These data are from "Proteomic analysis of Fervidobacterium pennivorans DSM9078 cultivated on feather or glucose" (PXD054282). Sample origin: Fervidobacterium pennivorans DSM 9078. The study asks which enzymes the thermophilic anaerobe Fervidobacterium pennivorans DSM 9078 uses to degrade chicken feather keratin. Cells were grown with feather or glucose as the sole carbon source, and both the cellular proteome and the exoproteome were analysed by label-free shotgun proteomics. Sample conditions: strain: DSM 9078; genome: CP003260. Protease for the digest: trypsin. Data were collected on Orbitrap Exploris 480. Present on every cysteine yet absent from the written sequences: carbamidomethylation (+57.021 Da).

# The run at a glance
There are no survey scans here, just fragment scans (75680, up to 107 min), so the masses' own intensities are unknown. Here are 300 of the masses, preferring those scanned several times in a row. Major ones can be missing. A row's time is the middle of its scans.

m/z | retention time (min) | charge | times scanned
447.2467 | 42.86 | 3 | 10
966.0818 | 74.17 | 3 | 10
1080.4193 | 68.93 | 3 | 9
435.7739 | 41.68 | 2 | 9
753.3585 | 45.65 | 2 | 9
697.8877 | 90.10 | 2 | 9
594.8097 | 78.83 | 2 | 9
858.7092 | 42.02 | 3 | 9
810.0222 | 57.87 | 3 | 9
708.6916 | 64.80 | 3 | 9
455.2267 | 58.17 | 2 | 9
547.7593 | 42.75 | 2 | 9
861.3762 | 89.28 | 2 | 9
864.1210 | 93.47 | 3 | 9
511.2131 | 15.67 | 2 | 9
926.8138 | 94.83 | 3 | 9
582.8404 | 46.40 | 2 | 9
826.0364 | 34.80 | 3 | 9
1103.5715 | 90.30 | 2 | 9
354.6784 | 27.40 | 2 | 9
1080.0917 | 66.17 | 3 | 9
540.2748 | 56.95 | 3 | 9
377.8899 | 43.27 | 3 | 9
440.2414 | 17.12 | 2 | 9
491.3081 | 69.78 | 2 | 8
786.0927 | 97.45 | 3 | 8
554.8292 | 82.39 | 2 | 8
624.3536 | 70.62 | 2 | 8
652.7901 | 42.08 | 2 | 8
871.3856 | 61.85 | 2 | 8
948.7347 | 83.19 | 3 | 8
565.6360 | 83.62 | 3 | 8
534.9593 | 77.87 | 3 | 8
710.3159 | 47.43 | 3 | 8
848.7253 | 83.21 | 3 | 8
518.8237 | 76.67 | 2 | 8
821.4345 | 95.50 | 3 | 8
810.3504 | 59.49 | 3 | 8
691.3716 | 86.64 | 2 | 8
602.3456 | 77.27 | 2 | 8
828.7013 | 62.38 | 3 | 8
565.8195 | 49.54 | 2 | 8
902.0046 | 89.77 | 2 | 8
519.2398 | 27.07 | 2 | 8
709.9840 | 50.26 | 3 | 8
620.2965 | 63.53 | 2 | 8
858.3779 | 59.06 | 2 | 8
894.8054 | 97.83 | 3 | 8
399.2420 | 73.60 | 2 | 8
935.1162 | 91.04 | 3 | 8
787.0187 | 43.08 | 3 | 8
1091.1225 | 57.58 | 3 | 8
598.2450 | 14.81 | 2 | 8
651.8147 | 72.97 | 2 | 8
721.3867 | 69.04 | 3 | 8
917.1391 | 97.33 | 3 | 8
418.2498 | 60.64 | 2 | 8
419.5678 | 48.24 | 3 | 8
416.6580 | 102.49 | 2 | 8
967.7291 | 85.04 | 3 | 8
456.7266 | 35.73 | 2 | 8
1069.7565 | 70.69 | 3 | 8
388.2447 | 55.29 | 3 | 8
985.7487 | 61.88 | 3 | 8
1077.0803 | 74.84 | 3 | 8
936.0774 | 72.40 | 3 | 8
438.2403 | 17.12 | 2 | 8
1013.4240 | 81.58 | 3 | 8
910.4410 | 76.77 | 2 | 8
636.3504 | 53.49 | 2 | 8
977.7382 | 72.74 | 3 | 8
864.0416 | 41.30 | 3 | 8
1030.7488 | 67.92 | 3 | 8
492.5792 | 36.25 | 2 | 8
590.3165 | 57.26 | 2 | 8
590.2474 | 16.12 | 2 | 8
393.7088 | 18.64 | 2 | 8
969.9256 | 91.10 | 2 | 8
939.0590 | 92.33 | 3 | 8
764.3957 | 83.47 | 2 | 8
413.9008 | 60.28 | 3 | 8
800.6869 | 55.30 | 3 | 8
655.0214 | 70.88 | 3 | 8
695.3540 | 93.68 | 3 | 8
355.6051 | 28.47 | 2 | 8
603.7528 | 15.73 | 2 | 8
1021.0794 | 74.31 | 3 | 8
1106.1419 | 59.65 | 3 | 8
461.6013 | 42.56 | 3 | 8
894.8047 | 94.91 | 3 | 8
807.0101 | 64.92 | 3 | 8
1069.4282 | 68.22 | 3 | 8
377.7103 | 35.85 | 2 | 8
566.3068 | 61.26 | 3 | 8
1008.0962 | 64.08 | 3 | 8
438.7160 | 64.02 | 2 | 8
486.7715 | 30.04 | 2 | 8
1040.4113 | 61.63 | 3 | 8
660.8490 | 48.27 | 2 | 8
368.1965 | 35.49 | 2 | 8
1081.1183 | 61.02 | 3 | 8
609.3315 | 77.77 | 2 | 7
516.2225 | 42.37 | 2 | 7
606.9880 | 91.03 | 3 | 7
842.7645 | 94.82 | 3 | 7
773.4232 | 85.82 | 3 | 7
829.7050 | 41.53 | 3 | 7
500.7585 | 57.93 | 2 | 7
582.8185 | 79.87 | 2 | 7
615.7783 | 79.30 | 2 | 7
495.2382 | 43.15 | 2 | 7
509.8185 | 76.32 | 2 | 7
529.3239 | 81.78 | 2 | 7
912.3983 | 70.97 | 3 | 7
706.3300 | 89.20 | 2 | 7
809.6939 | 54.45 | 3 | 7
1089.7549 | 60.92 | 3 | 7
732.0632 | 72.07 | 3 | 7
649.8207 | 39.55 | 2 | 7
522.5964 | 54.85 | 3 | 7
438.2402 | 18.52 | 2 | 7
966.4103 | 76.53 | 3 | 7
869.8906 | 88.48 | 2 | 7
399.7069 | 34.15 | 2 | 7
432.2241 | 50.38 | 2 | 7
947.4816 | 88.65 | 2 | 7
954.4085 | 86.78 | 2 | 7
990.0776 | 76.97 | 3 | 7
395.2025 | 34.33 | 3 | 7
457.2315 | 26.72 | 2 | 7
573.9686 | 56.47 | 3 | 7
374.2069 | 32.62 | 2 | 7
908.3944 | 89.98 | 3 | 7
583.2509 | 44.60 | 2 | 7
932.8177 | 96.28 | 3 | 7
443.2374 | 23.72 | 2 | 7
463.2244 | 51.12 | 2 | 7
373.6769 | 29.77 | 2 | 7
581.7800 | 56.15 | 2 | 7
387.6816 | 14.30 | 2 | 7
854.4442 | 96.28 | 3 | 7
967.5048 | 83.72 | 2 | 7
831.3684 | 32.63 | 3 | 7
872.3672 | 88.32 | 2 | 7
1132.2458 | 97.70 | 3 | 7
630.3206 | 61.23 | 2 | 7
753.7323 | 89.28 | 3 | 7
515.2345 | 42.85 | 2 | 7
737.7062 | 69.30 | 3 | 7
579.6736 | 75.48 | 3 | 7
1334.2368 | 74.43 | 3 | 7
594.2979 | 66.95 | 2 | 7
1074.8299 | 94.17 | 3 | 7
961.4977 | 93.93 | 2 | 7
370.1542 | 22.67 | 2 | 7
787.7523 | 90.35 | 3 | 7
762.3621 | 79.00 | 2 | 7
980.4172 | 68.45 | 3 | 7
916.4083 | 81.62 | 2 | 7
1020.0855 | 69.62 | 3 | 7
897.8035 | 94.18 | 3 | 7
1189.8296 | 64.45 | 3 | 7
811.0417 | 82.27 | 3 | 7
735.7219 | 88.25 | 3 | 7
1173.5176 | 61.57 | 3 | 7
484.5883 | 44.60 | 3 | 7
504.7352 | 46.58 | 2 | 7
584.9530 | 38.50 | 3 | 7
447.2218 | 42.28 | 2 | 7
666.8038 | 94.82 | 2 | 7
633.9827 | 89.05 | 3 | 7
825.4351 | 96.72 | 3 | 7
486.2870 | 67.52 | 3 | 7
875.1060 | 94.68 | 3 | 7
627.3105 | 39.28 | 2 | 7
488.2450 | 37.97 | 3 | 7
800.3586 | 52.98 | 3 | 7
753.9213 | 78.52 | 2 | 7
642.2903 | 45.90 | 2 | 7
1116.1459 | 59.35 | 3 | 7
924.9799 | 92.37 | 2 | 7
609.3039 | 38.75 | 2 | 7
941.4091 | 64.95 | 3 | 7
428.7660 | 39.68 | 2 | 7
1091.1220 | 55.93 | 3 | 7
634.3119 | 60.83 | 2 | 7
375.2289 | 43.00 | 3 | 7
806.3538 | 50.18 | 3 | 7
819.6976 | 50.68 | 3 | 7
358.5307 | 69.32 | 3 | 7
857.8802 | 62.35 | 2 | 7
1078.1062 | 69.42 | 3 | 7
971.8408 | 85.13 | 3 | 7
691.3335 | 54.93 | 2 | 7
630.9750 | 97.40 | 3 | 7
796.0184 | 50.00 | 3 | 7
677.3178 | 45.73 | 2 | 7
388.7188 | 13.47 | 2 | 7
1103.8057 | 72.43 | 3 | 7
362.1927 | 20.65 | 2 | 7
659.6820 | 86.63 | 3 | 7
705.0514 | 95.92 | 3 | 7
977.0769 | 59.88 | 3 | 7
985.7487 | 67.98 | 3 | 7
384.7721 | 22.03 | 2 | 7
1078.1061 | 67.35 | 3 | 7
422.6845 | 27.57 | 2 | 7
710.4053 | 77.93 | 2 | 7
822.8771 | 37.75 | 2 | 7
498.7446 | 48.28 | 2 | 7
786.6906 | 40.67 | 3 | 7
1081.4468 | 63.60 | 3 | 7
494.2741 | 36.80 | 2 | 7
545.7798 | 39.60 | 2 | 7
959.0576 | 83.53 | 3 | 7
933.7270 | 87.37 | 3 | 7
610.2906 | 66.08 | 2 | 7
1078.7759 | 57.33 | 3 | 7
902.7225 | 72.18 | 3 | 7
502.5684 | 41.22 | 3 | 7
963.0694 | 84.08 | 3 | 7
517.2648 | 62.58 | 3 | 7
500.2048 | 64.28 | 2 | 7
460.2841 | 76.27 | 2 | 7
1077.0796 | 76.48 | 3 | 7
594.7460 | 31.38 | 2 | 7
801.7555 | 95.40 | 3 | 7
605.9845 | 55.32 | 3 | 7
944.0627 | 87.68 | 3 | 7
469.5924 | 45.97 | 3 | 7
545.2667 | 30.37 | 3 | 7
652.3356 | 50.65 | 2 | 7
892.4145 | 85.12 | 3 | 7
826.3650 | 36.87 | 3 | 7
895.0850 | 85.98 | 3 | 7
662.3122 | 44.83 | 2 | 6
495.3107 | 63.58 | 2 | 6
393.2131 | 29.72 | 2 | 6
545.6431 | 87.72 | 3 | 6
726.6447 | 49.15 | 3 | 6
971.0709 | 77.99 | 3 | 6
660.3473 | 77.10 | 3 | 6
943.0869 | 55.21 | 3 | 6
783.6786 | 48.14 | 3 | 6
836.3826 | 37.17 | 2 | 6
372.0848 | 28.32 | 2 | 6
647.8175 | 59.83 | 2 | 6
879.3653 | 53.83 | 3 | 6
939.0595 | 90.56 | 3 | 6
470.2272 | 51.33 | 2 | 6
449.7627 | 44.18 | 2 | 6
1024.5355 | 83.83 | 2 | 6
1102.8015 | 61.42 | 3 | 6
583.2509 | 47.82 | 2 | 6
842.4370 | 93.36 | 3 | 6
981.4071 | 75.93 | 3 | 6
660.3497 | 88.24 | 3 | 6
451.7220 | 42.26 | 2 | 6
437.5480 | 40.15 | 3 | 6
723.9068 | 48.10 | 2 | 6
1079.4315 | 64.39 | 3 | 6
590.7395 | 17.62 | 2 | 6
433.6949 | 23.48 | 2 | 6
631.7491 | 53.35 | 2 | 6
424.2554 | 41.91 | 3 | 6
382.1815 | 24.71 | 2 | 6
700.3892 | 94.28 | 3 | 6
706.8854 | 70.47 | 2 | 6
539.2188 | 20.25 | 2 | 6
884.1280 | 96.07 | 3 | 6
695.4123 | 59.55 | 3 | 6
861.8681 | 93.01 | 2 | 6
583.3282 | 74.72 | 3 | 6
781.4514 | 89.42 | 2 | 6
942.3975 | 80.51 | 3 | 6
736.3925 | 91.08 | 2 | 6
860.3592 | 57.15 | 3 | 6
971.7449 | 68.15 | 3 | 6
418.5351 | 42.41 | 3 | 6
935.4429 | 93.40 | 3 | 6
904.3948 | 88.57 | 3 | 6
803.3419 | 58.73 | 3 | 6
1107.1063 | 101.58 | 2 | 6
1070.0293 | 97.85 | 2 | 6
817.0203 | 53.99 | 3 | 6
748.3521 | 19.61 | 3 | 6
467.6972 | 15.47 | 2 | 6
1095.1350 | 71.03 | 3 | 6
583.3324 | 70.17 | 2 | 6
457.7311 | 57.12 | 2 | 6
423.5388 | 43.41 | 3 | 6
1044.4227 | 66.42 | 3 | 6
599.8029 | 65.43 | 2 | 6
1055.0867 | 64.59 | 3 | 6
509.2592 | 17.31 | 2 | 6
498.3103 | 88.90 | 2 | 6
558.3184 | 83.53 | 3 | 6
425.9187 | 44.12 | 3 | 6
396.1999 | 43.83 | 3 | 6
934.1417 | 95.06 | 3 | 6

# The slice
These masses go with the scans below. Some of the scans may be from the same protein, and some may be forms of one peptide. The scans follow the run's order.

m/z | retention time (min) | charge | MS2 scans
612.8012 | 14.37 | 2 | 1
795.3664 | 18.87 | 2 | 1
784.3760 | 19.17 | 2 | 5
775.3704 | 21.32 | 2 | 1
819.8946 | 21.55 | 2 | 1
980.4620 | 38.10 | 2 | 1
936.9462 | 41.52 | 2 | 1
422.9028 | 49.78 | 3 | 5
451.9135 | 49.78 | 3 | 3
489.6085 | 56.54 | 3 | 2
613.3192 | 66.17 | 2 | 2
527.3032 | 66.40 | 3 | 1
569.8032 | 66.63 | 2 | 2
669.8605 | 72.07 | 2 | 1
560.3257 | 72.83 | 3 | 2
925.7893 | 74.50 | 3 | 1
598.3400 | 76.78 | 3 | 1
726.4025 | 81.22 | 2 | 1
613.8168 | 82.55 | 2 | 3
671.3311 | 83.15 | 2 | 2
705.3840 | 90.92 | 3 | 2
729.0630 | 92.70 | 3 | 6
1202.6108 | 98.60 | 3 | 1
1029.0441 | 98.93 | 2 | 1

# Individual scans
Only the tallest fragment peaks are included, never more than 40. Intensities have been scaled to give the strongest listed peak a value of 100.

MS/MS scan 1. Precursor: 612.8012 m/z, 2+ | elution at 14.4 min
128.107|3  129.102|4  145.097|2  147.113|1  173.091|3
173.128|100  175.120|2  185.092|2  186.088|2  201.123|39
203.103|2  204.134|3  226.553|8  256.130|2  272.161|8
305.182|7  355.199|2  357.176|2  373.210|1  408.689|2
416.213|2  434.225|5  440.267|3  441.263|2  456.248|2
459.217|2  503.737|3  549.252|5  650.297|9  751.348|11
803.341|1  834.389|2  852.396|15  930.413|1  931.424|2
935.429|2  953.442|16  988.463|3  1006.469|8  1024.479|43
Rank 1: TVATTTTDETGK 99%
Source protein: Uncharacterized protein (Ferpe_1343, H9UD27)
Annotation: 147.113 (y1), 204.134 (y2), 305.182 (y3), 434.225 (y4), 549.252 (y5), 650.297 (y6), 751.348 (y7), 852.396 (y8), 953.442 (y9), 1024.479 (y10), 201.123 (b2), 272.161 (b3), 373.210 (b4), 129.102 (y1-H2O), 416.213 (y4-H2O), 834.389 (y8-H2O), 935.429 (y9-H2O), 1006.469 (y10-H2O), 503.737 (y10-H2O++), 355.199 (b4-H2O), 456.248 (b5-H2O), 173.128 (a2), 145.097 (AT-CO internal), 173.091 (AT internal), 185.092 (TT-H2O internal), 203.103 (TT internal)

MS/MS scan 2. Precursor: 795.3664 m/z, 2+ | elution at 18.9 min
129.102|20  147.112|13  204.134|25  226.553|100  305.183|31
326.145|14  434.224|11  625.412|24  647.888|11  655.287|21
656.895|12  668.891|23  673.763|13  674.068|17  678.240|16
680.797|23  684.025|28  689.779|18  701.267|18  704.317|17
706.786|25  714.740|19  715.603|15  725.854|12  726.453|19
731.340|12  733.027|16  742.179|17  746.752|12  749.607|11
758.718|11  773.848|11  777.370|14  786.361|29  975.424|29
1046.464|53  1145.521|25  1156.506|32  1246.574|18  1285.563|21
Compared with scan 1, the neutral mass is about 365.13 Da heavier. The peaks in common include that scan's y1, y2, y3 and y4.
Rank 1: AGTNTVATTTTDETGK, carrying a sodium ion in place of a proton (+21.982 Da) at an undetermined site 90%
Source protein: Uncharacterized protein (Ferpe_1343, H9UD27)
Annotation: 147.112 (y1), 204.134 (y2), 305.183 (y3), 434.224 (y4), 975.424 (y9), 1046.464 (y10), 1145.521 (y11), 1246.574 (y12), 731.340 (y14++), 1156.506 (b12), 1285.563 (b13), 129.102 (y1-H2O), 326.145 (b4-H2O), 786.361 (precursor-H2O++)

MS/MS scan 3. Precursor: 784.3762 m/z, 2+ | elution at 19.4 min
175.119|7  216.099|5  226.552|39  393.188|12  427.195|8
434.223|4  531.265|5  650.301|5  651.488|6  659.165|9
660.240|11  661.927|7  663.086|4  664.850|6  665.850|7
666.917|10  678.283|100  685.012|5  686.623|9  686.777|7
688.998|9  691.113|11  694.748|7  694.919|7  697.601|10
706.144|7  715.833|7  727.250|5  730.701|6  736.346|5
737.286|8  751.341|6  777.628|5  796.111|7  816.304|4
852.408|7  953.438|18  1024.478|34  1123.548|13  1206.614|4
Compared with scan 2, this peptide measures about 21.98 Da lighter. Shared peaks include that scan's y4. Moved by the same mass: scan 2's y9 to 953.438, y10 to 1024.478, y11 to 1123.548.
Rank 1: AGTNTVATTTTDETGK 90%
Source protein: Uncharacterized protein (Ferpe_1343, H9UD27)
Annotation: 434.223 (y4), 650.301 (y6), 751.341 (y7), 852.408 (y8), 953.438 (y9), 1024.478 (y10), 1123.548 (y11), 427.195 (b5-H2O)

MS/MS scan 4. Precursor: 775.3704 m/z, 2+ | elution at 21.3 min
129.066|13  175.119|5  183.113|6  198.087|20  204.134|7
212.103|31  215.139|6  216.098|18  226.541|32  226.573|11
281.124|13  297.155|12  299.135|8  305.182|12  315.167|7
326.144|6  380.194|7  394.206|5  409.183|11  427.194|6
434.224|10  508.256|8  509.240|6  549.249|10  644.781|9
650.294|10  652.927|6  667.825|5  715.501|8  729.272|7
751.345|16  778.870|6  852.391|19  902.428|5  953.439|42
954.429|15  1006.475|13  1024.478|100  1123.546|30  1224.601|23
Compared with scan 3, the neutral mass is about 18.01 Da lighter. The peaks in common include that scan's y4, y6, y7, y8, y9, y10 and y11.
Rank 1: AGT(-18.01)NTVATTTTDETGK 80%; or another sequence or form 20%
Source protein: Uncharacterized protein (Ferpe_1343, H9UD27), if the peptide is right
Annotation: 204.134 (y2), 305.182 (y3), 434.224 (y4), 549.249 (y5), 650.294 (y6), 751.345 (y7), 852.391 (y8), 953.439 (y9), 1024.478 (y10), 1123.546 (y11), 1224.601 (y12), 129.066 (b2), 212.103 (b3), 326.144 (b4), 427.194 (b5), 1006.475 (y10-H2O), 409.183 (b5-H2O), 508.256 (b6-H2O), 509.240 (b6-NH3), 198.087 (T(-18.01)N internal), 216.098 (NT internal), 281.124 (T(-18.01)NT-H2O internal), 297.155 (NTV-H2O internal), 299.135 (T(-18.01)NT internal), 315.167 (NTV internal)

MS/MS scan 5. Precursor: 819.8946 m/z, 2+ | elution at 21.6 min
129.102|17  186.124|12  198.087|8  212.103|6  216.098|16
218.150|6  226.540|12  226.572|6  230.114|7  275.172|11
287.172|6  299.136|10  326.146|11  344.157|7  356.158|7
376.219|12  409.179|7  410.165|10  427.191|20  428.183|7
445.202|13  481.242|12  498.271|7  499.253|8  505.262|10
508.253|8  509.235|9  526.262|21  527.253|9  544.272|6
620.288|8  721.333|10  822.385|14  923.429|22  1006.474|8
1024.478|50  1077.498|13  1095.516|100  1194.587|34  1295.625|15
Against scan 3, this peptide measures about 71.04 Da heavier. Shifted by that mass: that scan's y4 to 505.262 (y5 here), y6 to 721.333 (y7 here), y7 to 822.385 (y8 here), y8 to 923.429 (y9 here), y9 to 1024.478 (y10 here).
Rank 1: AGTNTVATTTTDETGKA 99%
Source protein: Uncharacterized protein (Ferpe_1343, H9UD27)
Annotation: 218.150 (y2), 275.172 (y3), 376.219 (y4), 505.262 (y5), 620.288 (y6), 721.333 (y7), 822.385 (y8), 923.429 (y9), 1024.478 (y10), 1095.516 (y11), 1194.587 (y12), 1295.625 (y13), 230.114 (b3), 344.157 (b4), 445.202 (b5), 544.272 (b6), 1006.474 (y10-H2O), 1077.498 (y11-H2O), 212.103 (b3-H2O), 326.146 (b4-H2O), 427.191 (b5-H2O), 526.262 (b6-H2O), 186.124 (GK internal), 198.087 (TN-H2O internal), 216.098 (TN internal), 287.172 (TGK internal)

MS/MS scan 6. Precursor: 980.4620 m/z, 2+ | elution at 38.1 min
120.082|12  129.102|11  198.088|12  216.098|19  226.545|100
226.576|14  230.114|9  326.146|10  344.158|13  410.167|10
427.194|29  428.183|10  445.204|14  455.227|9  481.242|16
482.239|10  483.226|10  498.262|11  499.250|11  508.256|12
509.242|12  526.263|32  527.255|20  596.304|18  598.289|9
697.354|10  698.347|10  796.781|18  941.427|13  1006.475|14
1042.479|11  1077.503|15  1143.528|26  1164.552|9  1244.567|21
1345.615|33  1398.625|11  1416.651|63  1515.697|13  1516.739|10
Against scan 5, this peptide measures about 321.13 Da heavier. Shared peaks include that scan's b3, b4 and b5. Shifted by that mass: that scan's y3 to 596.304 (y6 here), y4 to 697.354 (y7 here), y6 to 941.427 (y9 here), y7 to 1042.479 (y10 here), y8 to 1143.528 (y11 here).
Rank 1: AGTNTVATTTTDETGKASFS 99%
Source protein: Uncharacterized protein (Ferpe_1343, H9UD27)
Annotation: 596.304 (y6), 697.354 (y7), 941.427 (y9), 1042.479 (y10), 1143.528 (y11), 1244.567 (y12), 1345.615 (y13), 1416.651 (y14), 230.114 (b3), 344.158 (b4), 445.204 (b5), 1398.625 (y14-H2O), 326.146 (b4-H2O), 427.194 (b5-H2O), 428.183 (b5-NH3), 526.263 (b6-H2O), 527.255 (b6-NH3), 598.289 (b7-NH3), 698.347 (b8-H2O), 198.088 (TN-H2O internal), 216.098 (TN internal), 120.082 (immonium F)

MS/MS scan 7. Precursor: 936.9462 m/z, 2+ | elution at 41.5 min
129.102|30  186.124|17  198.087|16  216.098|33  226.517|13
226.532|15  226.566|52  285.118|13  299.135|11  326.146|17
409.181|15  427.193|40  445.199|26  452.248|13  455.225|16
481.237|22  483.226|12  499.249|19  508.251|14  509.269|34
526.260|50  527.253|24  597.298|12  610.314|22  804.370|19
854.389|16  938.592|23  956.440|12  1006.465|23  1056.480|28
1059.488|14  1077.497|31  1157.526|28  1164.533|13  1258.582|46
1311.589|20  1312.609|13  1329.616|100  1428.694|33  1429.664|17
Against scan 6, this peptide measures about 87.03 Da lighter. Shared peaks include scan 6's b5. Moved by the same mass: scan 6's y6 to 509.269 (y5 here), y7 to 610.314 (y6 here), y9 to 854.389 (y8 here), y11 to 1056.480 (y10 here), y12 to 1157.526 (y11 here).
Rank 1: AGTNTVATTTTDETGKASF 99%
Source protein: Uncharacterized protein (Ferpe_1343, H9UD27)
Annotation: 452.248 (y4), 509.269 (y5), 610.314 (y6), 854.389 (y8), 1056.480 (y10), 1157.526 (y11), 1258.582 (y12), 1329.616 (y13), 1428.694 (y14), 445.199 (b5), 1311.589 (y13-H2O), 1312.609 (y13-NH3), 326.146 (b4-H2O), 427.193 (b5-H2O), 526.260 (b6-H2O), 527.253 (b6-NH3), 597.298 (b7-H2O), 186.124 (GK internal), 198.087 (TN-H2O internal), 216.098 (TN internal)

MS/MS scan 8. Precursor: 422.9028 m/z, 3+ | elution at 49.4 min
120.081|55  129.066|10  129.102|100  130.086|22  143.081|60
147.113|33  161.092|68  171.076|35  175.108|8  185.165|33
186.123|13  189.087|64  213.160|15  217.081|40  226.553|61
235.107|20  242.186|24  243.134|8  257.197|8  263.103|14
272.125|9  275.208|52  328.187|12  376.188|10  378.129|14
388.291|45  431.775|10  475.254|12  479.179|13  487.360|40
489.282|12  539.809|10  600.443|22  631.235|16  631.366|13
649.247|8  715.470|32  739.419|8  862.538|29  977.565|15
Rank 1: STTDFDIVIKK 99%
Source protein: Uncharacterized protein (Ferpe_1343, H9UD27)
Annotation: 147.113 (y1), 275.208 (y2), 388.291 (y3), 487.360 (y4), 600.443 (y5), 715.470 (y6), 862.538 (y7), 431.775 (y7++), 977.565 (y8), 489.282 (y8++), 539.809 (y9++), 189.087 (b2), 129.102 (y1-H2O), 130.086 (y1-NH3), 257.197 (y2-H2O), 171.076 (b2-H2O), 272.125 (b3-H2O), 649.247 (b6-H2O), 161.092 (a2), 185.165 (IV-CO internal), 213.160 (IV internal), 217.081 (TD internal), 235.107 (DF-CO internal), 242.186 (IK internal), 263.103 (DF internal), 328.187 (DIV internal), 376.188 (FDI internal), 378.129 (DFD internal), 475.254 (FDIV internal), 479.179 (TDFD internal), 120.081 (immonium F)

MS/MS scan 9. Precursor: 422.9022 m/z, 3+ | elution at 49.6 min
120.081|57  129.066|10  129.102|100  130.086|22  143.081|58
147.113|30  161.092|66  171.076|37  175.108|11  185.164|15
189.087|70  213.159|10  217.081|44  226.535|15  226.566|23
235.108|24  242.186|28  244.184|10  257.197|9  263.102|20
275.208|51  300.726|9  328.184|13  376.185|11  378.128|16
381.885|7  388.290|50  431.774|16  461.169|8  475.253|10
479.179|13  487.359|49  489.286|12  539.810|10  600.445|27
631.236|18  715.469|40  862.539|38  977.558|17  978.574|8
The same precursor as scan 8 and at about the same time. The peaks in common include that scan's y4, y5, y6, y7, y7++, y8, y8++ and y9++.
Rank 1: STTDFDIVIKK 99%
Source protein: Uncharacterized protein (Ferpe_1343, H9UD27)
Annotation: 147.113 (y1), 275.208 (y2), 388.290 (y3), 487.359 (y4), 244.184 (y4++), 600.445 (y5), 300.726 (y5++), 715.469 (y6), 862.539 (y7), 431.774 (y7++), 977.558 (y8), 489.286 (y8++), 539.810 (y9++), 189.087 (b2), 129.102 (y1-H2O), 130.086 (y1-NH3), 257.197 (y2-H2O), 171.076 (b2-H2O), 161.092 (a2), 185.164 (IV-CO internal), 213.159 (IV internal), 217.081 (TD internal), 235.108 (DF-CO internal), 242.186 (IK internal), 263.102 (DF internal), 328.184 (DIV internal), 376.185 (FDI internal), 378.128 (DFD internal), 475.253 (FDIV internal), 479.179 (TDFD internal), 120.081 (immonium F)

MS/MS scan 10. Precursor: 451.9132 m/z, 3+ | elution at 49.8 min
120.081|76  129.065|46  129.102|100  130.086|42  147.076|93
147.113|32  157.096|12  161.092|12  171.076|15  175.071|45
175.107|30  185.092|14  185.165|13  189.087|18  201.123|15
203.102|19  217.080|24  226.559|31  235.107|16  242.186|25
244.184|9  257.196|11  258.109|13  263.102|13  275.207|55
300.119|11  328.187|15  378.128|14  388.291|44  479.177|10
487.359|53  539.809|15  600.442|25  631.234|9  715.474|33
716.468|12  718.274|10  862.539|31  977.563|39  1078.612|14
Relative to scan 8, the neutral mass is about 87.03 Da heavier. Recurring here: scan 8's y2, y3, y4, y5, y6, y7, y8 and y9++.
Rank 1: SSTTDFDIVIKK 99%
Source protein: Uncharacterized protein (Ferpe_1343, H9UD27)
Annotation: 147.113 (y1), 275.207 (y2), 388.291 (y3), 487.359 (y4), 244.184 (y4++), 600.442 (y5), 715.474 (y6), 862.539 (y7), 977.563 (y8), 1078.612 (y9), 539.809 (y9++), 175.071 (b2), 129.102 (y1-H2O), 130.086 (y1-NH3), 257.196 (y2-H2O), 258.109 (b3-H2O), 147.076 (a2), 161.092 (ST-CO internal), 171.076 (ST-H2O internal), 175.107 (TT-CO internal), 185.092 (TT-H2O internal), 189.087 (ST internal), 203.102 (TT internal), 217.080 (TD internal), 235.107 (DF-CO internal), 242.186 (IK internal), 263.102 (DF internal), 328.187 (DIV internal), 378.128 (DFD internal), 479.177 (TDFD internal), 120.081 (immonium F)

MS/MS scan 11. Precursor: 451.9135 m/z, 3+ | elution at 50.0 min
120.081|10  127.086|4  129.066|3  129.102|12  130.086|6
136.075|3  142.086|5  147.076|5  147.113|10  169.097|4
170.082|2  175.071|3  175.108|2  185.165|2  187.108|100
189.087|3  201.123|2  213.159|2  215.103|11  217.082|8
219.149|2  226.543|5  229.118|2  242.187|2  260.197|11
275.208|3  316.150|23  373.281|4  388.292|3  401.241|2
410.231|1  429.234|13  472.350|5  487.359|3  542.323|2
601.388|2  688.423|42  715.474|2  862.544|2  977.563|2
The same precursor as scan 10 and at about the same time. The peaks in common include scan 10's b2, y1, y2, y3, y4, y6, y7 and y8.
Rank 1: SSTTDFDIVIKK 90%
Source protein: Uncharacterized protein (Ferpe_1343, H9UD27)
Annotation: 147.113 (y1), 275.208 (y2), 388.292 (y3), 487.359 (y4), 715.474 (y6), 862.544 (y7), 977.563 (y8), 175.071 (b2), 129.102 (y1-H2O), 130.086 (y1-NH3), 147.076 (a2), 120.081 (immonium F)

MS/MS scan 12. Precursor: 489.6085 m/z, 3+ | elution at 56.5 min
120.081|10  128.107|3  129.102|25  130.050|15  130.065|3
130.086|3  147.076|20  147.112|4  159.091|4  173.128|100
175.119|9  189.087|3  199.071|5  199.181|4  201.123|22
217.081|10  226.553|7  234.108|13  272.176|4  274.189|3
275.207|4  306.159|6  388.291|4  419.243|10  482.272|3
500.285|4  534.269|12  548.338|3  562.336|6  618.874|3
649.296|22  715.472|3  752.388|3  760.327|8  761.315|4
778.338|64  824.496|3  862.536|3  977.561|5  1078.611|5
Against scan 11, the neutral mass is about 113.09 Da heavier. Shared peaks include that scan's y1, y2, y3, y6, y7 and y8.
Rank 1: LSSTTDFDIVIKK 99%
Source protein: Uncharacterized protein (Ferpe_1343, H9UD27)
Annotation: 147.112 (y1), 275.207 (y2), 388.291 (y3), 715.472 (y6), 862.536 (y7), 977.561 (y8), 1078.611 (y9), 201.123 (b2), 129.102 (y1-H2O), 130.086 (y1-NH3), 173.128 (a2), 120.081 (immonium F)

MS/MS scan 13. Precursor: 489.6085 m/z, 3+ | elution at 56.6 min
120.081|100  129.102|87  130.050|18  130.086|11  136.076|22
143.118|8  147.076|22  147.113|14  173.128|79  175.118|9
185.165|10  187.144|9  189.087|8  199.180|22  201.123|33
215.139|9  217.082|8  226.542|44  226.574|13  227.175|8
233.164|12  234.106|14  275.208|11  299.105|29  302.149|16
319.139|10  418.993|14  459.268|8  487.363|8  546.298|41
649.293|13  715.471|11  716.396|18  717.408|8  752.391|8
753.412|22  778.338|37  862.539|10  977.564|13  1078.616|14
The same precursor as scan 12 and at about the same time. Shared peaks include scan 12's b2, y1, y2, y6, y7, y8 and y9.
Rank 1: LSSTTDFDIVIKK 99%
Source protein: Uncharacterized protein (Ferpe_1343, H9UD27)
Annotation: 147.113 (y1), 275.208 (y2), 487.363 (y4), 715.471 (y6), 862.539 (y7), 977.564 (y8), 1078.616 (y9), 201.123 (b2), 129.102 (y1-H2O), 130.086 (y1-NH3), 173.128 (a2), 120.081 (immonium F)

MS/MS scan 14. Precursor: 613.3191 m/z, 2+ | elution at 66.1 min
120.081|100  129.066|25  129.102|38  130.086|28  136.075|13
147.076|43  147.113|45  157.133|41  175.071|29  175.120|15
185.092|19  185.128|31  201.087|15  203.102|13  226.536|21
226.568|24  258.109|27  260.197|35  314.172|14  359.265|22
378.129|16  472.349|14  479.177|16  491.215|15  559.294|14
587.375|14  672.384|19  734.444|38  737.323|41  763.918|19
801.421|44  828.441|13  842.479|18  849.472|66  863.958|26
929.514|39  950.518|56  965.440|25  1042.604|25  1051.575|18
Against scan 10, this peptide measures about 128.09 Da lighter. The peaks in common include that scan's b2 and y1. Moved by the same mass: scan 10's y3 to 260.197 (y2 here), y4 to 359.265 (y3 here), y5 to 472.349 (y4 here), y6 to 587.375 (y5 here), y7 to 734.444 (y6 here).
Rank 1: SSTTDFDIVIK 99%
Source protein: Uncharacterized protein (Ferpe_1343, H9UD27)
Annotation: 147.113 (y1), 260.197 (y2), 359.265 (y3), 472.349 (y4), 587.375 (y5), 734.444 (y6), 849.472 (y7), 950.518 (y8), 1051.575 (y9), 175.071 (b2), 129.102 (y1-H2O), 130.086 (y1-NH3), 258.109 (b3-H2O), 147.076 (a2), 185.092 (TT-H2O internal), 203.102 (TT internal), 378.129 (DFD internal), 479.177 (TDFD internal), 491.215 (DFDI internal), 120.081 (immonium F)

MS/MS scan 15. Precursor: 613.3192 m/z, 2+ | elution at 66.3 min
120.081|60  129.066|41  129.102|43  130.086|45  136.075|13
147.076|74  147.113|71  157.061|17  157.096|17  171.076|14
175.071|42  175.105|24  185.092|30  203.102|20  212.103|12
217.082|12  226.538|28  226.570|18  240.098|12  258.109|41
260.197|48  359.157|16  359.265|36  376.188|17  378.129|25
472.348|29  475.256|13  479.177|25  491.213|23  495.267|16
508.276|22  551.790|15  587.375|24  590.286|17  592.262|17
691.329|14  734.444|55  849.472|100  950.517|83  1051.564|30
Same precursor as scan 14 and at about the same time. The peaks in common include scan 14's y2, y3, y4, y5, y6, y7, y8 and y9.
Rank 1: SSTTDFDIVIK 99%
Source protein: Uncharacterized protein (Ferpe_1343, H9UD27)
Annotation: 147.113 (y1), 260.197 (y2), 359.265 (y3), 472.348 (y4), 587.375 (y5), 734.444 (y6), 849.472 (y7), 950.517 (y8), 1051.564 (y9), 175.071 (b2), 129.102 (y1-H2O), 130.086 (y1-NH3), 157.061 (b2-H2O), 258.109 (b3-H2O), 359.157 (b4-H2O), 147.076 (a2), 185.092 (TT-H2O internal), 203.102 (TT internal), 217.082 (TD internal), 376.188 (FDI internal), 378.129 (DFD internal), 475.256 (FDIV internal), 479.177 (TDFD internal), 491.213 (DFDI internal), 120.081 (immonium F)

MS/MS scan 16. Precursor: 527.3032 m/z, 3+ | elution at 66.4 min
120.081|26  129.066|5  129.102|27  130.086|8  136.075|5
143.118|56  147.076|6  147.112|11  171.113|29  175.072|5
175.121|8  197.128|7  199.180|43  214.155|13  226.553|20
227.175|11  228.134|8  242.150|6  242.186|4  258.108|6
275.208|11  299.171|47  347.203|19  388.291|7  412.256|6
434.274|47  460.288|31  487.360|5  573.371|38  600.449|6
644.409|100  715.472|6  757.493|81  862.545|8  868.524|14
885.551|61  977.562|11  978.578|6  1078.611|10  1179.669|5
Compared with scan 12, the neutral mass is about 113.08 Da heavier. The peaks in common include that scan's y1, y2, y3, y6, y7, y8 and y9.
Rank 1: LLSSTTDFDIVIKK 99%
Source protein: Uncharacterized protein (Ferpe_1343, H9UD27)
Annotation: 147.112 (y1), 275.208 (y2), 388.291 (y3), 487.360 (y4), 600.449 (y5), 715.472 (y6), 862.545 (y7), 977.562 (y8), 1078.611 (y9), 1179.669 (y10), 227.175 (b2), 129.102 (y1-H2O), 130.086 (y1-NH3), 199.180 (a2), 120.081 (immonium F)

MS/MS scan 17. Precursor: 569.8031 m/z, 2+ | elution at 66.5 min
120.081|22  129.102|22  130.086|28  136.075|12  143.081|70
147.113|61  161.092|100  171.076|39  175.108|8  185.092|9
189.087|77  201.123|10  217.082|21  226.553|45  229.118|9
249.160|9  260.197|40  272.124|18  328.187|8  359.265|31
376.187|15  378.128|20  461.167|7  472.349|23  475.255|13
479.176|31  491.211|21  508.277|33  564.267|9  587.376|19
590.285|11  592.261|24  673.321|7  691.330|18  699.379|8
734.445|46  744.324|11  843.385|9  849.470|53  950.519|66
Against scan 14, this peptide measures about 87.03 Da lighter. Shared peaks include scan 14's y1, y2, y3, y4, y5, y6, y7 and y8.
Rank 1: STTDFDIVIK 99%
Source protein: Uncharacterized protein (Ferpe_1343, H9UD27)
Annotation: 147.113 (y1), 260.197 (y2), 359.265 (y3), 472.349 (y4), 587.376 (y5), 734.445 (y6), 849.470 (y7), 950.519 (y8), 189.087 (b2), 129.102 (y1-H2O), 130.086 (y1-NH3), 171.076 (b2-H2O), 272.124 (b3-H2O), 161.092 (a2), 201.123 (DI-CO internal), 217.082 (TD internal), 229.118 (DI internal), 328.187 (DIV internal), 376.187 (FDI internal), 378.128 (DFD internal), 475.255 (FDIV internal), 479.176 (TDFD internal), 491.211 (DFDI internal), 120.081 (immonium F)

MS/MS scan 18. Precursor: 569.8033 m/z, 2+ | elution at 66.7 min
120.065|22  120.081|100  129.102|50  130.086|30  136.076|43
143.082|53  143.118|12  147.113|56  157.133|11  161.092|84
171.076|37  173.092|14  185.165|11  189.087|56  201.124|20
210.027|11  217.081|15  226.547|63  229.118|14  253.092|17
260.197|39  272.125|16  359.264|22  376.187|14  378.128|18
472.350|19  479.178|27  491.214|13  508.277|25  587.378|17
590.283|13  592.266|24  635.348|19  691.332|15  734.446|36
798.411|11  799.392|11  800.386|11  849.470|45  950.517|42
The same precursor as scan 17 and at about the same time. Shared peaks include scan 17's y1, y2, y3, y4, y5, y6, y7 and y8.
Rank 1: STTDFDIVIK 99%
Source protein: Uncharacterized protein (Ferpe_1343, H9UD27)
Annotation: 147.113 (y1), 260.197 (y2), 359.264 (y3), 472.350 (y4), 587.378 (y5), 734.446 (y6), 849.470 (y7), 950.517 (y8), 189.087 (b2), 129.102 (y1-H2O), 130.086 (y1-NH3), 171.076 (b2-H2O), 272.125 (b3-H2O), 161.092 (a2), 201.124 (DI-CO internal), 217.081 (TD internal), 229.118 (DI internal), 376.187 (FDI internal), 378.128 (DFD internal), 479.178 (TDFD internal), 491.214 (DFDI internal), 120.081 (immonium F)

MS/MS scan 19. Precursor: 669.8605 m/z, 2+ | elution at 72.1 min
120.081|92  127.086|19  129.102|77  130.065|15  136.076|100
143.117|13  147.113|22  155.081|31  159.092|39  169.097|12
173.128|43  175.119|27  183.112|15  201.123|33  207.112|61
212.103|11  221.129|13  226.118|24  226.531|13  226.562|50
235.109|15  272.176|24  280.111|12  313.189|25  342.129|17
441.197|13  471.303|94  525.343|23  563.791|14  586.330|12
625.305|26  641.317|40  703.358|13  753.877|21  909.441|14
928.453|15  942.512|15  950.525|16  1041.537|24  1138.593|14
Compared with scan 12, the neutral mass is about 128.10 Da lighter. The peaks in common include scan 12's b2 and y1. Shifted by that mass: scan 12's y9 to 950.525 (y8 here).
Rank 1: LSSTTDFDIVIK 60%; or another sequence or form 40%
Source protein: Uncharacterized protein (Ferpe_1343, H9UD27), if the peptide is right
Annotation: 147.113 (y1), 950.525 (y8), 1138.593 (y10), 201.123 (b2), 129.102 (y1-H2O), 183.112 (b2-H2O), 173.128 (a2), 120.081 (immonium F)

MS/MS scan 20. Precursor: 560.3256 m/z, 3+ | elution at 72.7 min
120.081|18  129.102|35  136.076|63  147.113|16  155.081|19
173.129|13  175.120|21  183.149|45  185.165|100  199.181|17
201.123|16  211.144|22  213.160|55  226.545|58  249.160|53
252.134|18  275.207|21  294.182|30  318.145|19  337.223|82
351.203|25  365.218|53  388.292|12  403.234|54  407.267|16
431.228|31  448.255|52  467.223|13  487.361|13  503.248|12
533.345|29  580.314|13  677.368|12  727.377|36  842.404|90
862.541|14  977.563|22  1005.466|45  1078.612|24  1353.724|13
Against scan 16, the neutral mass is about 99.07 Da heavier. Recurring here: scan 16's y1, y2, y3, y4, y7, y8 and y9.
Rank 1: VLLSSTTDFDIVIKK 99%
Source protein: Uncharacterized protein (Ferpe_1343, H9UD27)
Annotation: 147.113 (y1), 275.207 (y2), 388.292 (y3), 487.361 (y4), 862.541 (y7), 977.563 (y8), 1078.612 (y9), 1353.724 (y12), 677.368 (y12++), 213.160 (b2), 129.102 (y1-H2O), 185.165 (a2), 120.081 (immonium F)

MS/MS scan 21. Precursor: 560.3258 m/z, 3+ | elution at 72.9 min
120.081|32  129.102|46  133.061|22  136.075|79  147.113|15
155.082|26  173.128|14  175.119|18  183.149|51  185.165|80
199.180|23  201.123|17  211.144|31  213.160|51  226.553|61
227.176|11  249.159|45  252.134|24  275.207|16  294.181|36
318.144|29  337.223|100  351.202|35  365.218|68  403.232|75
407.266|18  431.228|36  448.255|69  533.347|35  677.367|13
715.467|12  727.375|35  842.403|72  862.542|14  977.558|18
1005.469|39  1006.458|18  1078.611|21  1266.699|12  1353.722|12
Same precursor as scan 20 and at about the same time. The peaks in common include that scan's b2, y1, y2, y7, y8, y9, y12 and y12++.
Rank 1: VLLSSTTDFDIVIKK 99%
Source protein: Uncharacterized protein (Ferpe_1343, H9UD27)
Annotation: 147.113 (y1), 275.207 (y2), 715.467 (y6), 862.542 (y7), 977.558 (y8), 1078.611 (y9), 1266.699 (y11), 1353.722 (y12), 677.367 (y12++), 213.160 (b2), 129.102 (y1-H2O), 185.165 (a2), 120.081 (immonium F)

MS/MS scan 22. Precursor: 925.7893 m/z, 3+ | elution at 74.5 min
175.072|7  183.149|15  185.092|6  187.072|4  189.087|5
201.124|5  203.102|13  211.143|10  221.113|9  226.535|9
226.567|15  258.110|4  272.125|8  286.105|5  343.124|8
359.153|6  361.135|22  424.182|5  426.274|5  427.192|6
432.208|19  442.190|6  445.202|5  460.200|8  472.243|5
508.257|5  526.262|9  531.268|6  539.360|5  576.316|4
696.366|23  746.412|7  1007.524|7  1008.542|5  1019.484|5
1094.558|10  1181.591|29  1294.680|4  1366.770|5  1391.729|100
Rank 1: AGTNTVATTTTDETGKASFSNVLLSSTT 60%; or another sequence or form 40%
Source protein: Uncharacterized protein (Ferpe_1343, H9UD27), if the peptide is right
Annotation: 221.113 (y2), 508.257 (y5), 445.202 (b5), 1019.484 (b11), 203.102 (y2-H2O), 427.192 (b5-H2O), 526.262 (b6-H2O)

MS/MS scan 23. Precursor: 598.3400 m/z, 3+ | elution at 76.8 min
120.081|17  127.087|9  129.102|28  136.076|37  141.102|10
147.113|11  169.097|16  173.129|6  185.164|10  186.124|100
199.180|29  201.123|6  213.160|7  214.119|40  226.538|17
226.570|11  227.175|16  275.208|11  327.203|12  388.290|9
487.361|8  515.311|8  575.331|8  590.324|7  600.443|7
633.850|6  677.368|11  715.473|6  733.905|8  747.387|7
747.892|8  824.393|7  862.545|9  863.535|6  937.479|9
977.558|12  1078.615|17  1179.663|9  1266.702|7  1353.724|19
Against scan 21, this peptide measures about 114.04 Da heavier. The peaks in common include that scan's y2, y6, y7, y8, y9, y11, y12 and y12++. Moved by the same mass: scan 21's b2 to 327.203 (b3 here).
Rank 1: NVLLSSTTDFDIVIKK 99%
Source protein: Uncharacterized protein (Ferpe_1343, H9UD27)
Annotation: 147.113 (y1), 275.208 (y2), 388.290 (y3), 487.361 (y4), 600.443 (y5), 715.473 (y6), 862.545 (y7), 977.558 (y8), 1078.615 (y9), 1179.663 (y10), 1266.702 (y11), 633.850 (y11++), 1353.724 (y12), 677.368 (y12++), 733.905 (y13++), 214.119 (b2), 327.203 (b3), 129.102 (y1-H2O), 186.124 (a2), 173.129 (LS-CO internal), 185.164 (VL-CO internal), 199.180 (LL-CO internal), 201.123 (LS internal), 213.160 (VL internal), 227.175 (LL internal), 120.081 (immonium F)

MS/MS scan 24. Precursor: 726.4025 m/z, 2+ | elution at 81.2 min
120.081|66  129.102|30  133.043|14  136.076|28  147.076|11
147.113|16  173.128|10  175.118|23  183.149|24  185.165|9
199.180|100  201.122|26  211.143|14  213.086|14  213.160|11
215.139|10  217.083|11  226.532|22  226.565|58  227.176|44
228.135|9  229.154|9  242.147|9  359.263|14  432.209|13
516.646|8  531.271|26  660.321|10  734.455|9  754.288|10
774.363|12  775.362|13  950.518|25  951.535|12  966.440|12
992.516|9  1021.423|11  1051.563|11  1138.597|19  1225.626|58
Compared with scan 16, the neutral mass is about 128.10 Da lighter. The peaks in common include scan 16's b2 and y1. Shifted by that mass: scan 16's y4 to 359.263 (y3 here), y9 to 950.518 (y8 here), y10 to 1051.563 (y9 here).
Rank 1: LLSSTTDFDIVIK 99%
Source protein: Uncharacterized protein (Ferpe_1343, H9UD27)
Annotation: 147.113 (y1), 359.263 (y3), 950.518 (y8), 1051.563 (y9), 1138.597 (y10), 1225.626 (y11), 227.176 (b2), 129.102 (y1-H2O), 199.180 (a2), 173.128 (LS-CO internal), 185.165 (IV-CO internal), 201.122 (LS internal), 213.160 (IV internal), 217.083 (TD internal), 120.081 (immonium F)

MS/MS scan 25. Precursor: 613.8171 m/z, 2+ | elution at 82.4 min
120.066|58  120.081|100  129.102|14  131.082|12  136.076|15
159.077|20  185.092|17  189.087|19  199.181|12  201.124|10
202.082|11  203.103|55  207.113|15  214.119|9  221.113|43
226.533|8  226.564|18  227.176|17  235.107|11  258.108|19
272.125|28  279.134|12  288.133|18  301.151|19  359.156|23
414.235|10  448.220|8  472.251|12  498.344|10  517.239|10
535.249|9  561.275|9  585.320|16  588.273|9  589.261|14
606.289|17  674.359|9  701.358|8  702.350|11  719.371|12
Rank 1: ASFSNVLLSSTT 90%
Source protein: Uncharacterized protein (Ferpe_1343, H9UD27)
Annotation: 120.066 (y1), 221.113 (y2), 159.077 (b2), 606.289 (b6), 719.371 (b7), 203.103 (y2-H2O), 288.133 (b3-H2O), 588.273 (b6-H2O), 589.261 (b6-NH3), 701.358 (b7-H2O), 702.350 (b7-NH3), 131.082 (a2), 189.087 (ST internal), 199.181 (LL-CO internal), 201.124 (LS internal), 202.082 (SN internal), 207.113 (SF-CO internal), 214.119 (NV internal), 227.176 (LL internal), 235.107 (SF internal), 301.151 (SNV internal), 414.235 (SNVL internal), 448.220 (FSNV internal), 120.081 (immonium F)

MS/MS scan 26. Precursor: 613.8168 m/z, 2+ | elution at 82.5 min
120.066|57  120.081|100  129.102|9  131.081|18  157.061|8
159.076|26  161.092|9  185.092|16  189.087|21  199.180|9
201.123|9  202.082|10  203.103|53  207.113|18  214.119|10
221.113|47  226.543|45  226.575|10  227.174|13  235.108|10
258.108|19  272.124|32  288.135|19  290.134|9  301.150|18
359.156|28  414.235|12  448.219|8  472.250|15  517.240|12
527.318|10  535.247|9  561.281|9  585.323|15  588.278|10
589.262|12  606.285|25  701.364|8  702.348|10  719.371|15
The same precursor as scan 25 and at about the same time. Shared peaks include scan 25's b2, b6, b7, y1 and y2.
Rank 1: ASFSNVLLSSTT 90%
Source protein: Uncharacterized protein (Ferpe_1343, H9UD27)
Annotation: 120.066 (y1), 221.113 (y2), 159.076 (b2), 606.285 (b6), 719.371 (b7), 203.103 (y2-H2O), 290.134 (y3-H2O), 288.135 (b3-H2O), 588.278 (b6-H2O), 589.262 (b6-NH3), 701.364 (b7-H2O), 702.348 (b7-NH3), 131.081 (a2), 161.092 (ST-CO internal), 189.087 (ST internal), 199.180 (LL-CO internal), 201.123 (LS internal), 202.082 (SN internal), 207.113 (SF-CO internal), 214.119 (NV internal), 227.174 (LL internal), 235.108 (SF internal), 301.150 (SNV internal), 414.235 (SNVL internal), 448.219 (FSNV internal), 120.081 (immonium F)

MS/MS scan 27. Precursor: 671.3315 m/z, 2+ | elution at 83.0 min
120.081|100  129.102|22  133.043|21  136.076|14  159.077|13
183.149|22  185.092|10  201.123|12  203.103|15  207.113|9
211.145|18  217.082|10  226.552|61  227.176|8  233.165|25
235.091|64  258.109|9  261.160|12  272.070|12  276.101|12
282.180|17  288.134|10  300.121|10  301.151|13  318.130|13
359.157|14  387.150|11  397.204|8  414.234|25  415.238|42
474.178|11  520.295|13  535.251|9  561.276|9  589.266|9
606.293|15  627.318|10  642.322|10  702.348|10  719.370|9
Against scan 25, this peptide measures about 115.03 Da heavier. Shared peaks include scan 25's b2, b6 and b7. Moved by the same mass: that scan's y1 to 235.091 (y2 here).
Rank 1: ASFSNVLLSSTTD 80%; or another sequence or form 20%
Source protein: Uncharacterized protein (Ferpe_1343, H9UD27), if the peptide is right
Annotation: 235.091 (y2), 159.077 (b2), 606.293 (b6), 719.370 (b7), 217.082 (y2-H2O), 318.130 (y3-H2O), 288.134 (b3-H2O), 589.266 (b6-NH3), 702.348 (b7-NH3), 301.151 (SNV internal), 414.234 (SNVL internal), 120.081 (immonium F)

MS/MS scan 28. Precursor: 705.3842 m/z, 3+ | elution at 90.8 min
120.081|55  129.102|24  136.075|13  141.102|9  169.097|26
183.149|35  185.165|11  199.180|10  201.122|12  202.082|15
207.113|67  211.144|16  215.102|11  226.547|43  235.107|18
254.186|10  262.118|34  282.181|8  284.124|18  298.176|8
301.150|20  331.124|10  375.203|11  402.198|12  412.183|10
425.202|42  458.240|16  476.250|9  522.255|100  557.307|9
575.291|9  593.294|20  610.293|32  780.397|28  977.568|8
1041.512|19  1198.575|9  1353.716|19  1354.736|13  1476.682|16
Rank 1: SFSNVLLSSTTDFDIVIKK 60%; or another sequence or form 40%
Source protein: Uncharacterized protein (Ferpe_1343, H9UD27), if the peptide is right
Annotation: 977.568 (y8), 1353.716 (y12), 235.107 (b2), 129.102 (y1-H2O), 207.113 (a2), 120.081 (immonium F)

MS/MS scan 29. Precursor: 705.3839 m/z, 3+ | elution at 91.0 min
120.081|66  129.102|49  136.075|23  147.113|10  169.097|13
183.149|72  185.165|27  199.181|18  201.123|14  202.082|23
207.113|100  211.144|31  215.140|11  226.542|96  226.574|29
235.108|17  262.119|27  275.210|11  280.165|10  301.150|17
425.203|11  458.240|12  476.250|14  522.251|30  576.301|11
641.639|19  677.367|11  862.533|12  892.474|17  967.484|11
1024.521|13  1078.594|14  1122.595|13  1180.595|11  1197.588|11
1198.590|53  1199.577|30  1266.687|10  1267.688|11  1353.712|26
Relative to scan 23, the neutral mass is about 321.13 Da heavier. Recurring here: that scan's y1, y2, y7, y9, y11, y12 and y12++.
Rank 1: SFSNVLLSSTTDFDIVIKK 90%
Source protein: Uncharacterized protein (Ferpe_1343, H9UD27)
Annotation: 147.113 (y1), 275.210 (y2), 862.533 (y7), 1078.594 (y9), 1266.687 (y11), 1353.712 (y12), 677.367 (y12++), 235.108 (b2), 129.102 (y1-H2O), 207.113 (a2), 301.150 (SNV internal), 120.081 (immonium F), 1267.688 (y11 iso1)

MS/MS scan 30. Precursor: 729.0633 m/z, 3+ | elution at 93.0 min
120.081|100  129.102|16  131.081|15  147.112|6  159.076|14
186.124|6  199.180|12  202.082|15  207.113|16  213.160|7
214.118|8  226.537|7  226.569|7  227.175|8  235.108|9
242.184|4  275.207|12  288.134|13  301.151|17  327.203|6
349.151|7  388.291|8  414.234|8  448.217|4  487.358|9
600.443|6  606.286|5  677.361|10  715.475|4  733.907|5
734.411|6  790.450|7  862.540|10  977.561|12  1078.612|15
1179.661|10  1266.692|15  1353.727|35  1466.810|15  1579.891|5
Compared with scan 29, the neutral mass is about 71.04 Da heavier. The peaks in common include that scan's y1, y2, y7, y9, y11, y12 and y12++.
Rank 1: ASFSNVLLSSTTDFDIVIKK 99%
Source protein: Uncharacterized protein (Ferpe_1343, H9UD27)
Annotation: 147.112 (y1), 275.207 (y2), 388.291 (y3), 487.358 (y4), 600.443 (y5), 715.475 (y6), 862.540 (y7), 977.561 (y8), 1078.612 (y9), 1179.661 (y10), 1266.692 (y11), 1353.727 (y12), 677.361 (y12++), 1466.810 (y13), 733.907 (y13++), 1579.891 (y14), 790.450 (y14++), 159.076 (b2), 606.286 (b6), 129.102 (y1-H2O), 288.134 (b3-H2O), 131.081 (a2), 186.124 (NV-CO internal), 199.180 (LL-CO internal), 202.082 (SN internal), 207.113 (SF-CO internal), 213.160 (VL internal), 214.118 (NV internal), 227.175 (LL internal), 235.108 (SF internal), 242.184 (IK internal), 301.151 (SNV internal), 327.203 (NVL internal), 349.151 (FSN internal), 414.234 (SNVL internal), 448.217 (FSNV internal), 120.081 (immonium F), 734.411 (y13++ iso1)

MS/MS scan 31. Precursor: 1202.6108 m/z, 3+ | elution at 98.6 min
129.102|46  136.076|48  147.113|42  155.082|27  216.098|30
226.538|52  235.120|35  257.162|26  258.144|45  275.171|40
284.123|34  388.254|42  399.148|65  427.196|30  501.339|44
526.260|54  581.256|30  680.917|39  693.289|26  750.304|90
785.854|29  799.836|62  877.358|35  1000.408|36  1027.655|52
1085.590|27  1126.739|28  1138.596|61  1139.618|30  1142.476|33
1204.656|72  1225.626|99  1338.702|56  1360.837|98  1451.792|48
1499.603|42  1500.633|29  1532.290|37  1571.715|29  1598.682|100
Against scan 24, the neutral mass is about 2154.02 Da heavier. Shared peaks include scan 24's y1, y10 and y11.
Rank 1: AGTNTVATTTTDETGKASFSNVLLSSTTDFDIVIK 60%; or another sequence or form 40%
Source protein: Uncharacterized protein (Ferpe_1343, H9UD27), if the peptide is right
Annotation: 147.113 (y1), 1138.596 (y10), 1225.626 (y11), 1338.702 (y12), 1451.792 (y13), 129.102 (y1-H2O), 427.196 (b5-H2O), 526.260 (b6-H2O), 257.162 (GKA internal)

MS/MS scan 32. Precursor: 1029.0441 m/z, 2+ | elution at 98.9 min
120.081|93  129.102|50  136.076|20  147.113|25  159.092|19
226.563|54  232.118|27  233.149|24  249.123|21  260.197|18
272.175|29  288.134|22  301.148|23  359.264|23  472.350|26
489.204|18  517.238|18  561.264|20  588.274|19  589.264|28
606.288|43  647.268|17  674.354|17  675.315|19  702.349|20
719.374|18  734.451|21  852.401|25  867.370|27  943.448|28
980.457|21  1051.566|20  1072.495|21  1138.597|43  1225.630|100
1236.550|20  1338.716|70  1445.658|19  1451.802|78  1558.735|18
Against scan 30, this peptide measures about 128.09 Da lighter. The peaks in common include that scan's b6 and y1. Shifted by that mass: that scan's y3 to 260.197 (y2 here), y4 to 359.264 (y3 here), y5 to 472.350 (y4 here), y7 to 734.451 (y6 here), y10 to 1051.566 (y9 here).
Rank 1: ASFSNVLLSSTTDFDIVIK 99%
Source protein: Uncharacterized protein (Ferpe_1343, H9UD27)
Annotation: 147.113 (y1), 260.197 (y2), 359.264 (y3), 472.350 (y4), 734.451 (y6), 1051.566 (y9), 1138.597 (y10), 1225.630 (y11), 1338.716 (y12), 1451.802 (y13), 606.288 (b6), 719.374 (b7), 129.102 (y1-H2O), 288.134 (b3-H2O), 489.204 (b5-H2O), 588.274 (b6-H2O), 589.264 (b6-NH3), 702.349 (b7-NH3), 301.148 (SNV internal), 120.081 (immonium F)

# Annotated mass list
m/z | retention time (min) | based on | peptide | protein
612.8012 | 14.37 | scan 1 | TVATTTTDETGK | Uncharacterized protein (H9UD27)
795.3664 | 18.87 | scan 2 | AGTNTVATTTTDETGK with a sodium ion in place of a proton (+21.982 Da); the site is not settled | Uncharacterized protein (H9UD27)
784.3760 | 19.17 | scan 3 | AGTNTVATTTTDETGK | Uncharacterized protein (H9UD27)
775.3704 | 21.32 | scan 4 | AGT(-18.01)NTVATTTTDETGK (uncertain) | Uncharacterized protein (H9UD27), if the peptide is right
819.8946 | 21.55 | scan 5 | AGTNTVATTTTDETGKA | Uncharacterized protein (H9UD27)
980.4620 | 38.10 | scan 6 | AGTNTVATTTTDETGKASFS | Uncharacterized protein (H9UD27)
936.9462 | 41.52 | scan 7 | AGTNTVATTTTDETGKASF | Uncharacterized protein (H9UD27)
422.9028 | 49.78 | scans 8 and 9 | STTDFDIVIKK | Uncharacterized protein (H9UD27)
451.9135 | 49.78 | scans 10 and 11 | SSTTDFDIVIKK | Uncharacterized protein (H9UD27)
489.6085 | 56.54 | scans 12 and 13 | LSSTTDFDIVIKK | Uncharacterized protein (H9UD27)
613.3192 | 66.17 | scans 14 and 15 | SSTTDFDIVIK | Uncharacterized protein (H9UD27)
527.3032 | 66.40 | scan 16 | LLSSTTDFDIVIKK | Uncharacterized protein (H9UD27)
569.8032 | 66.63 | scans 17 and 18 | STTDFDIVIK | Uncharacterized protein (H9UD27)
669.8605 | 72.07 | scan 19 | LSSTTDFDIVIK (uncertain) | Uncharacterized protein (H9UD27), if the peptide is right
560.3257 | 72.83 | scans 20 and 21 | VLLSSTTDFDIVIKK | Uncharacterized protein (H9UD27)
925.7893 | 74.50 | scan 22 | AGTNTVATTTTDETGKASFSNVLLSSTT (uncertain) | Uncharacterized protein (H9UD27), if the peptide is right
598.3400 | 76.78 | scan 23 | NVLLSSTTDFDIVIKK | Uncharacterized protein (H9UD27)
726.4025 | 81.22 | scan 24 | LLSSTTDFDIVIK | Uncharacterized protein (H9UD27)
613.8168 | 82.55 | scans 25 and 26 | ASFSNVLLSSTT | Uncharacterized protein (H9UD27)
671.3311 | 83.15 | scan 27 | ASFSNVLLSSTTD (uncertain) | Uncharacterized protein (H9UD27), if the peptide is right
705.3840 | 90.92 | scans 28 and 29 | SFSNVLLSSTTDFDIVIKK | Uncharacterized protein (H9UD27)
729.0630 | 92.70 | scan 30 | ASFSNVLLSSTTDFDIVIKK | Uncharacterized protein (H9UD27)
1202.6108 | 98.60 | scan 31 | AGTNTVATTTTDETGKASFSNVLLSSTTDFDIVIK (uncertain) | Uncharacterized protein (H9UD27), if the peptide is right
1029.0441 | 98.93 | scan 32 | ASFSNVLLSSTTDFDIVIK | Uncharacterized protein (H9UD27)

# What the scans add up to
- Scans 1, 2, 3, 5, 6, 7, 8, 9, 10, 11, 12, 13, 14, 15, 16, 17, 18, 20, 21, 23, 24, 25, 26, 29, 30 and 32: 18 peptides of Uncharacterized protein (Ferpe_1343, H9UD27). These scans cover residues 331-366 of its 804 residues. Scans 4, 19, 22, 27, 28 and 31 may belong here too.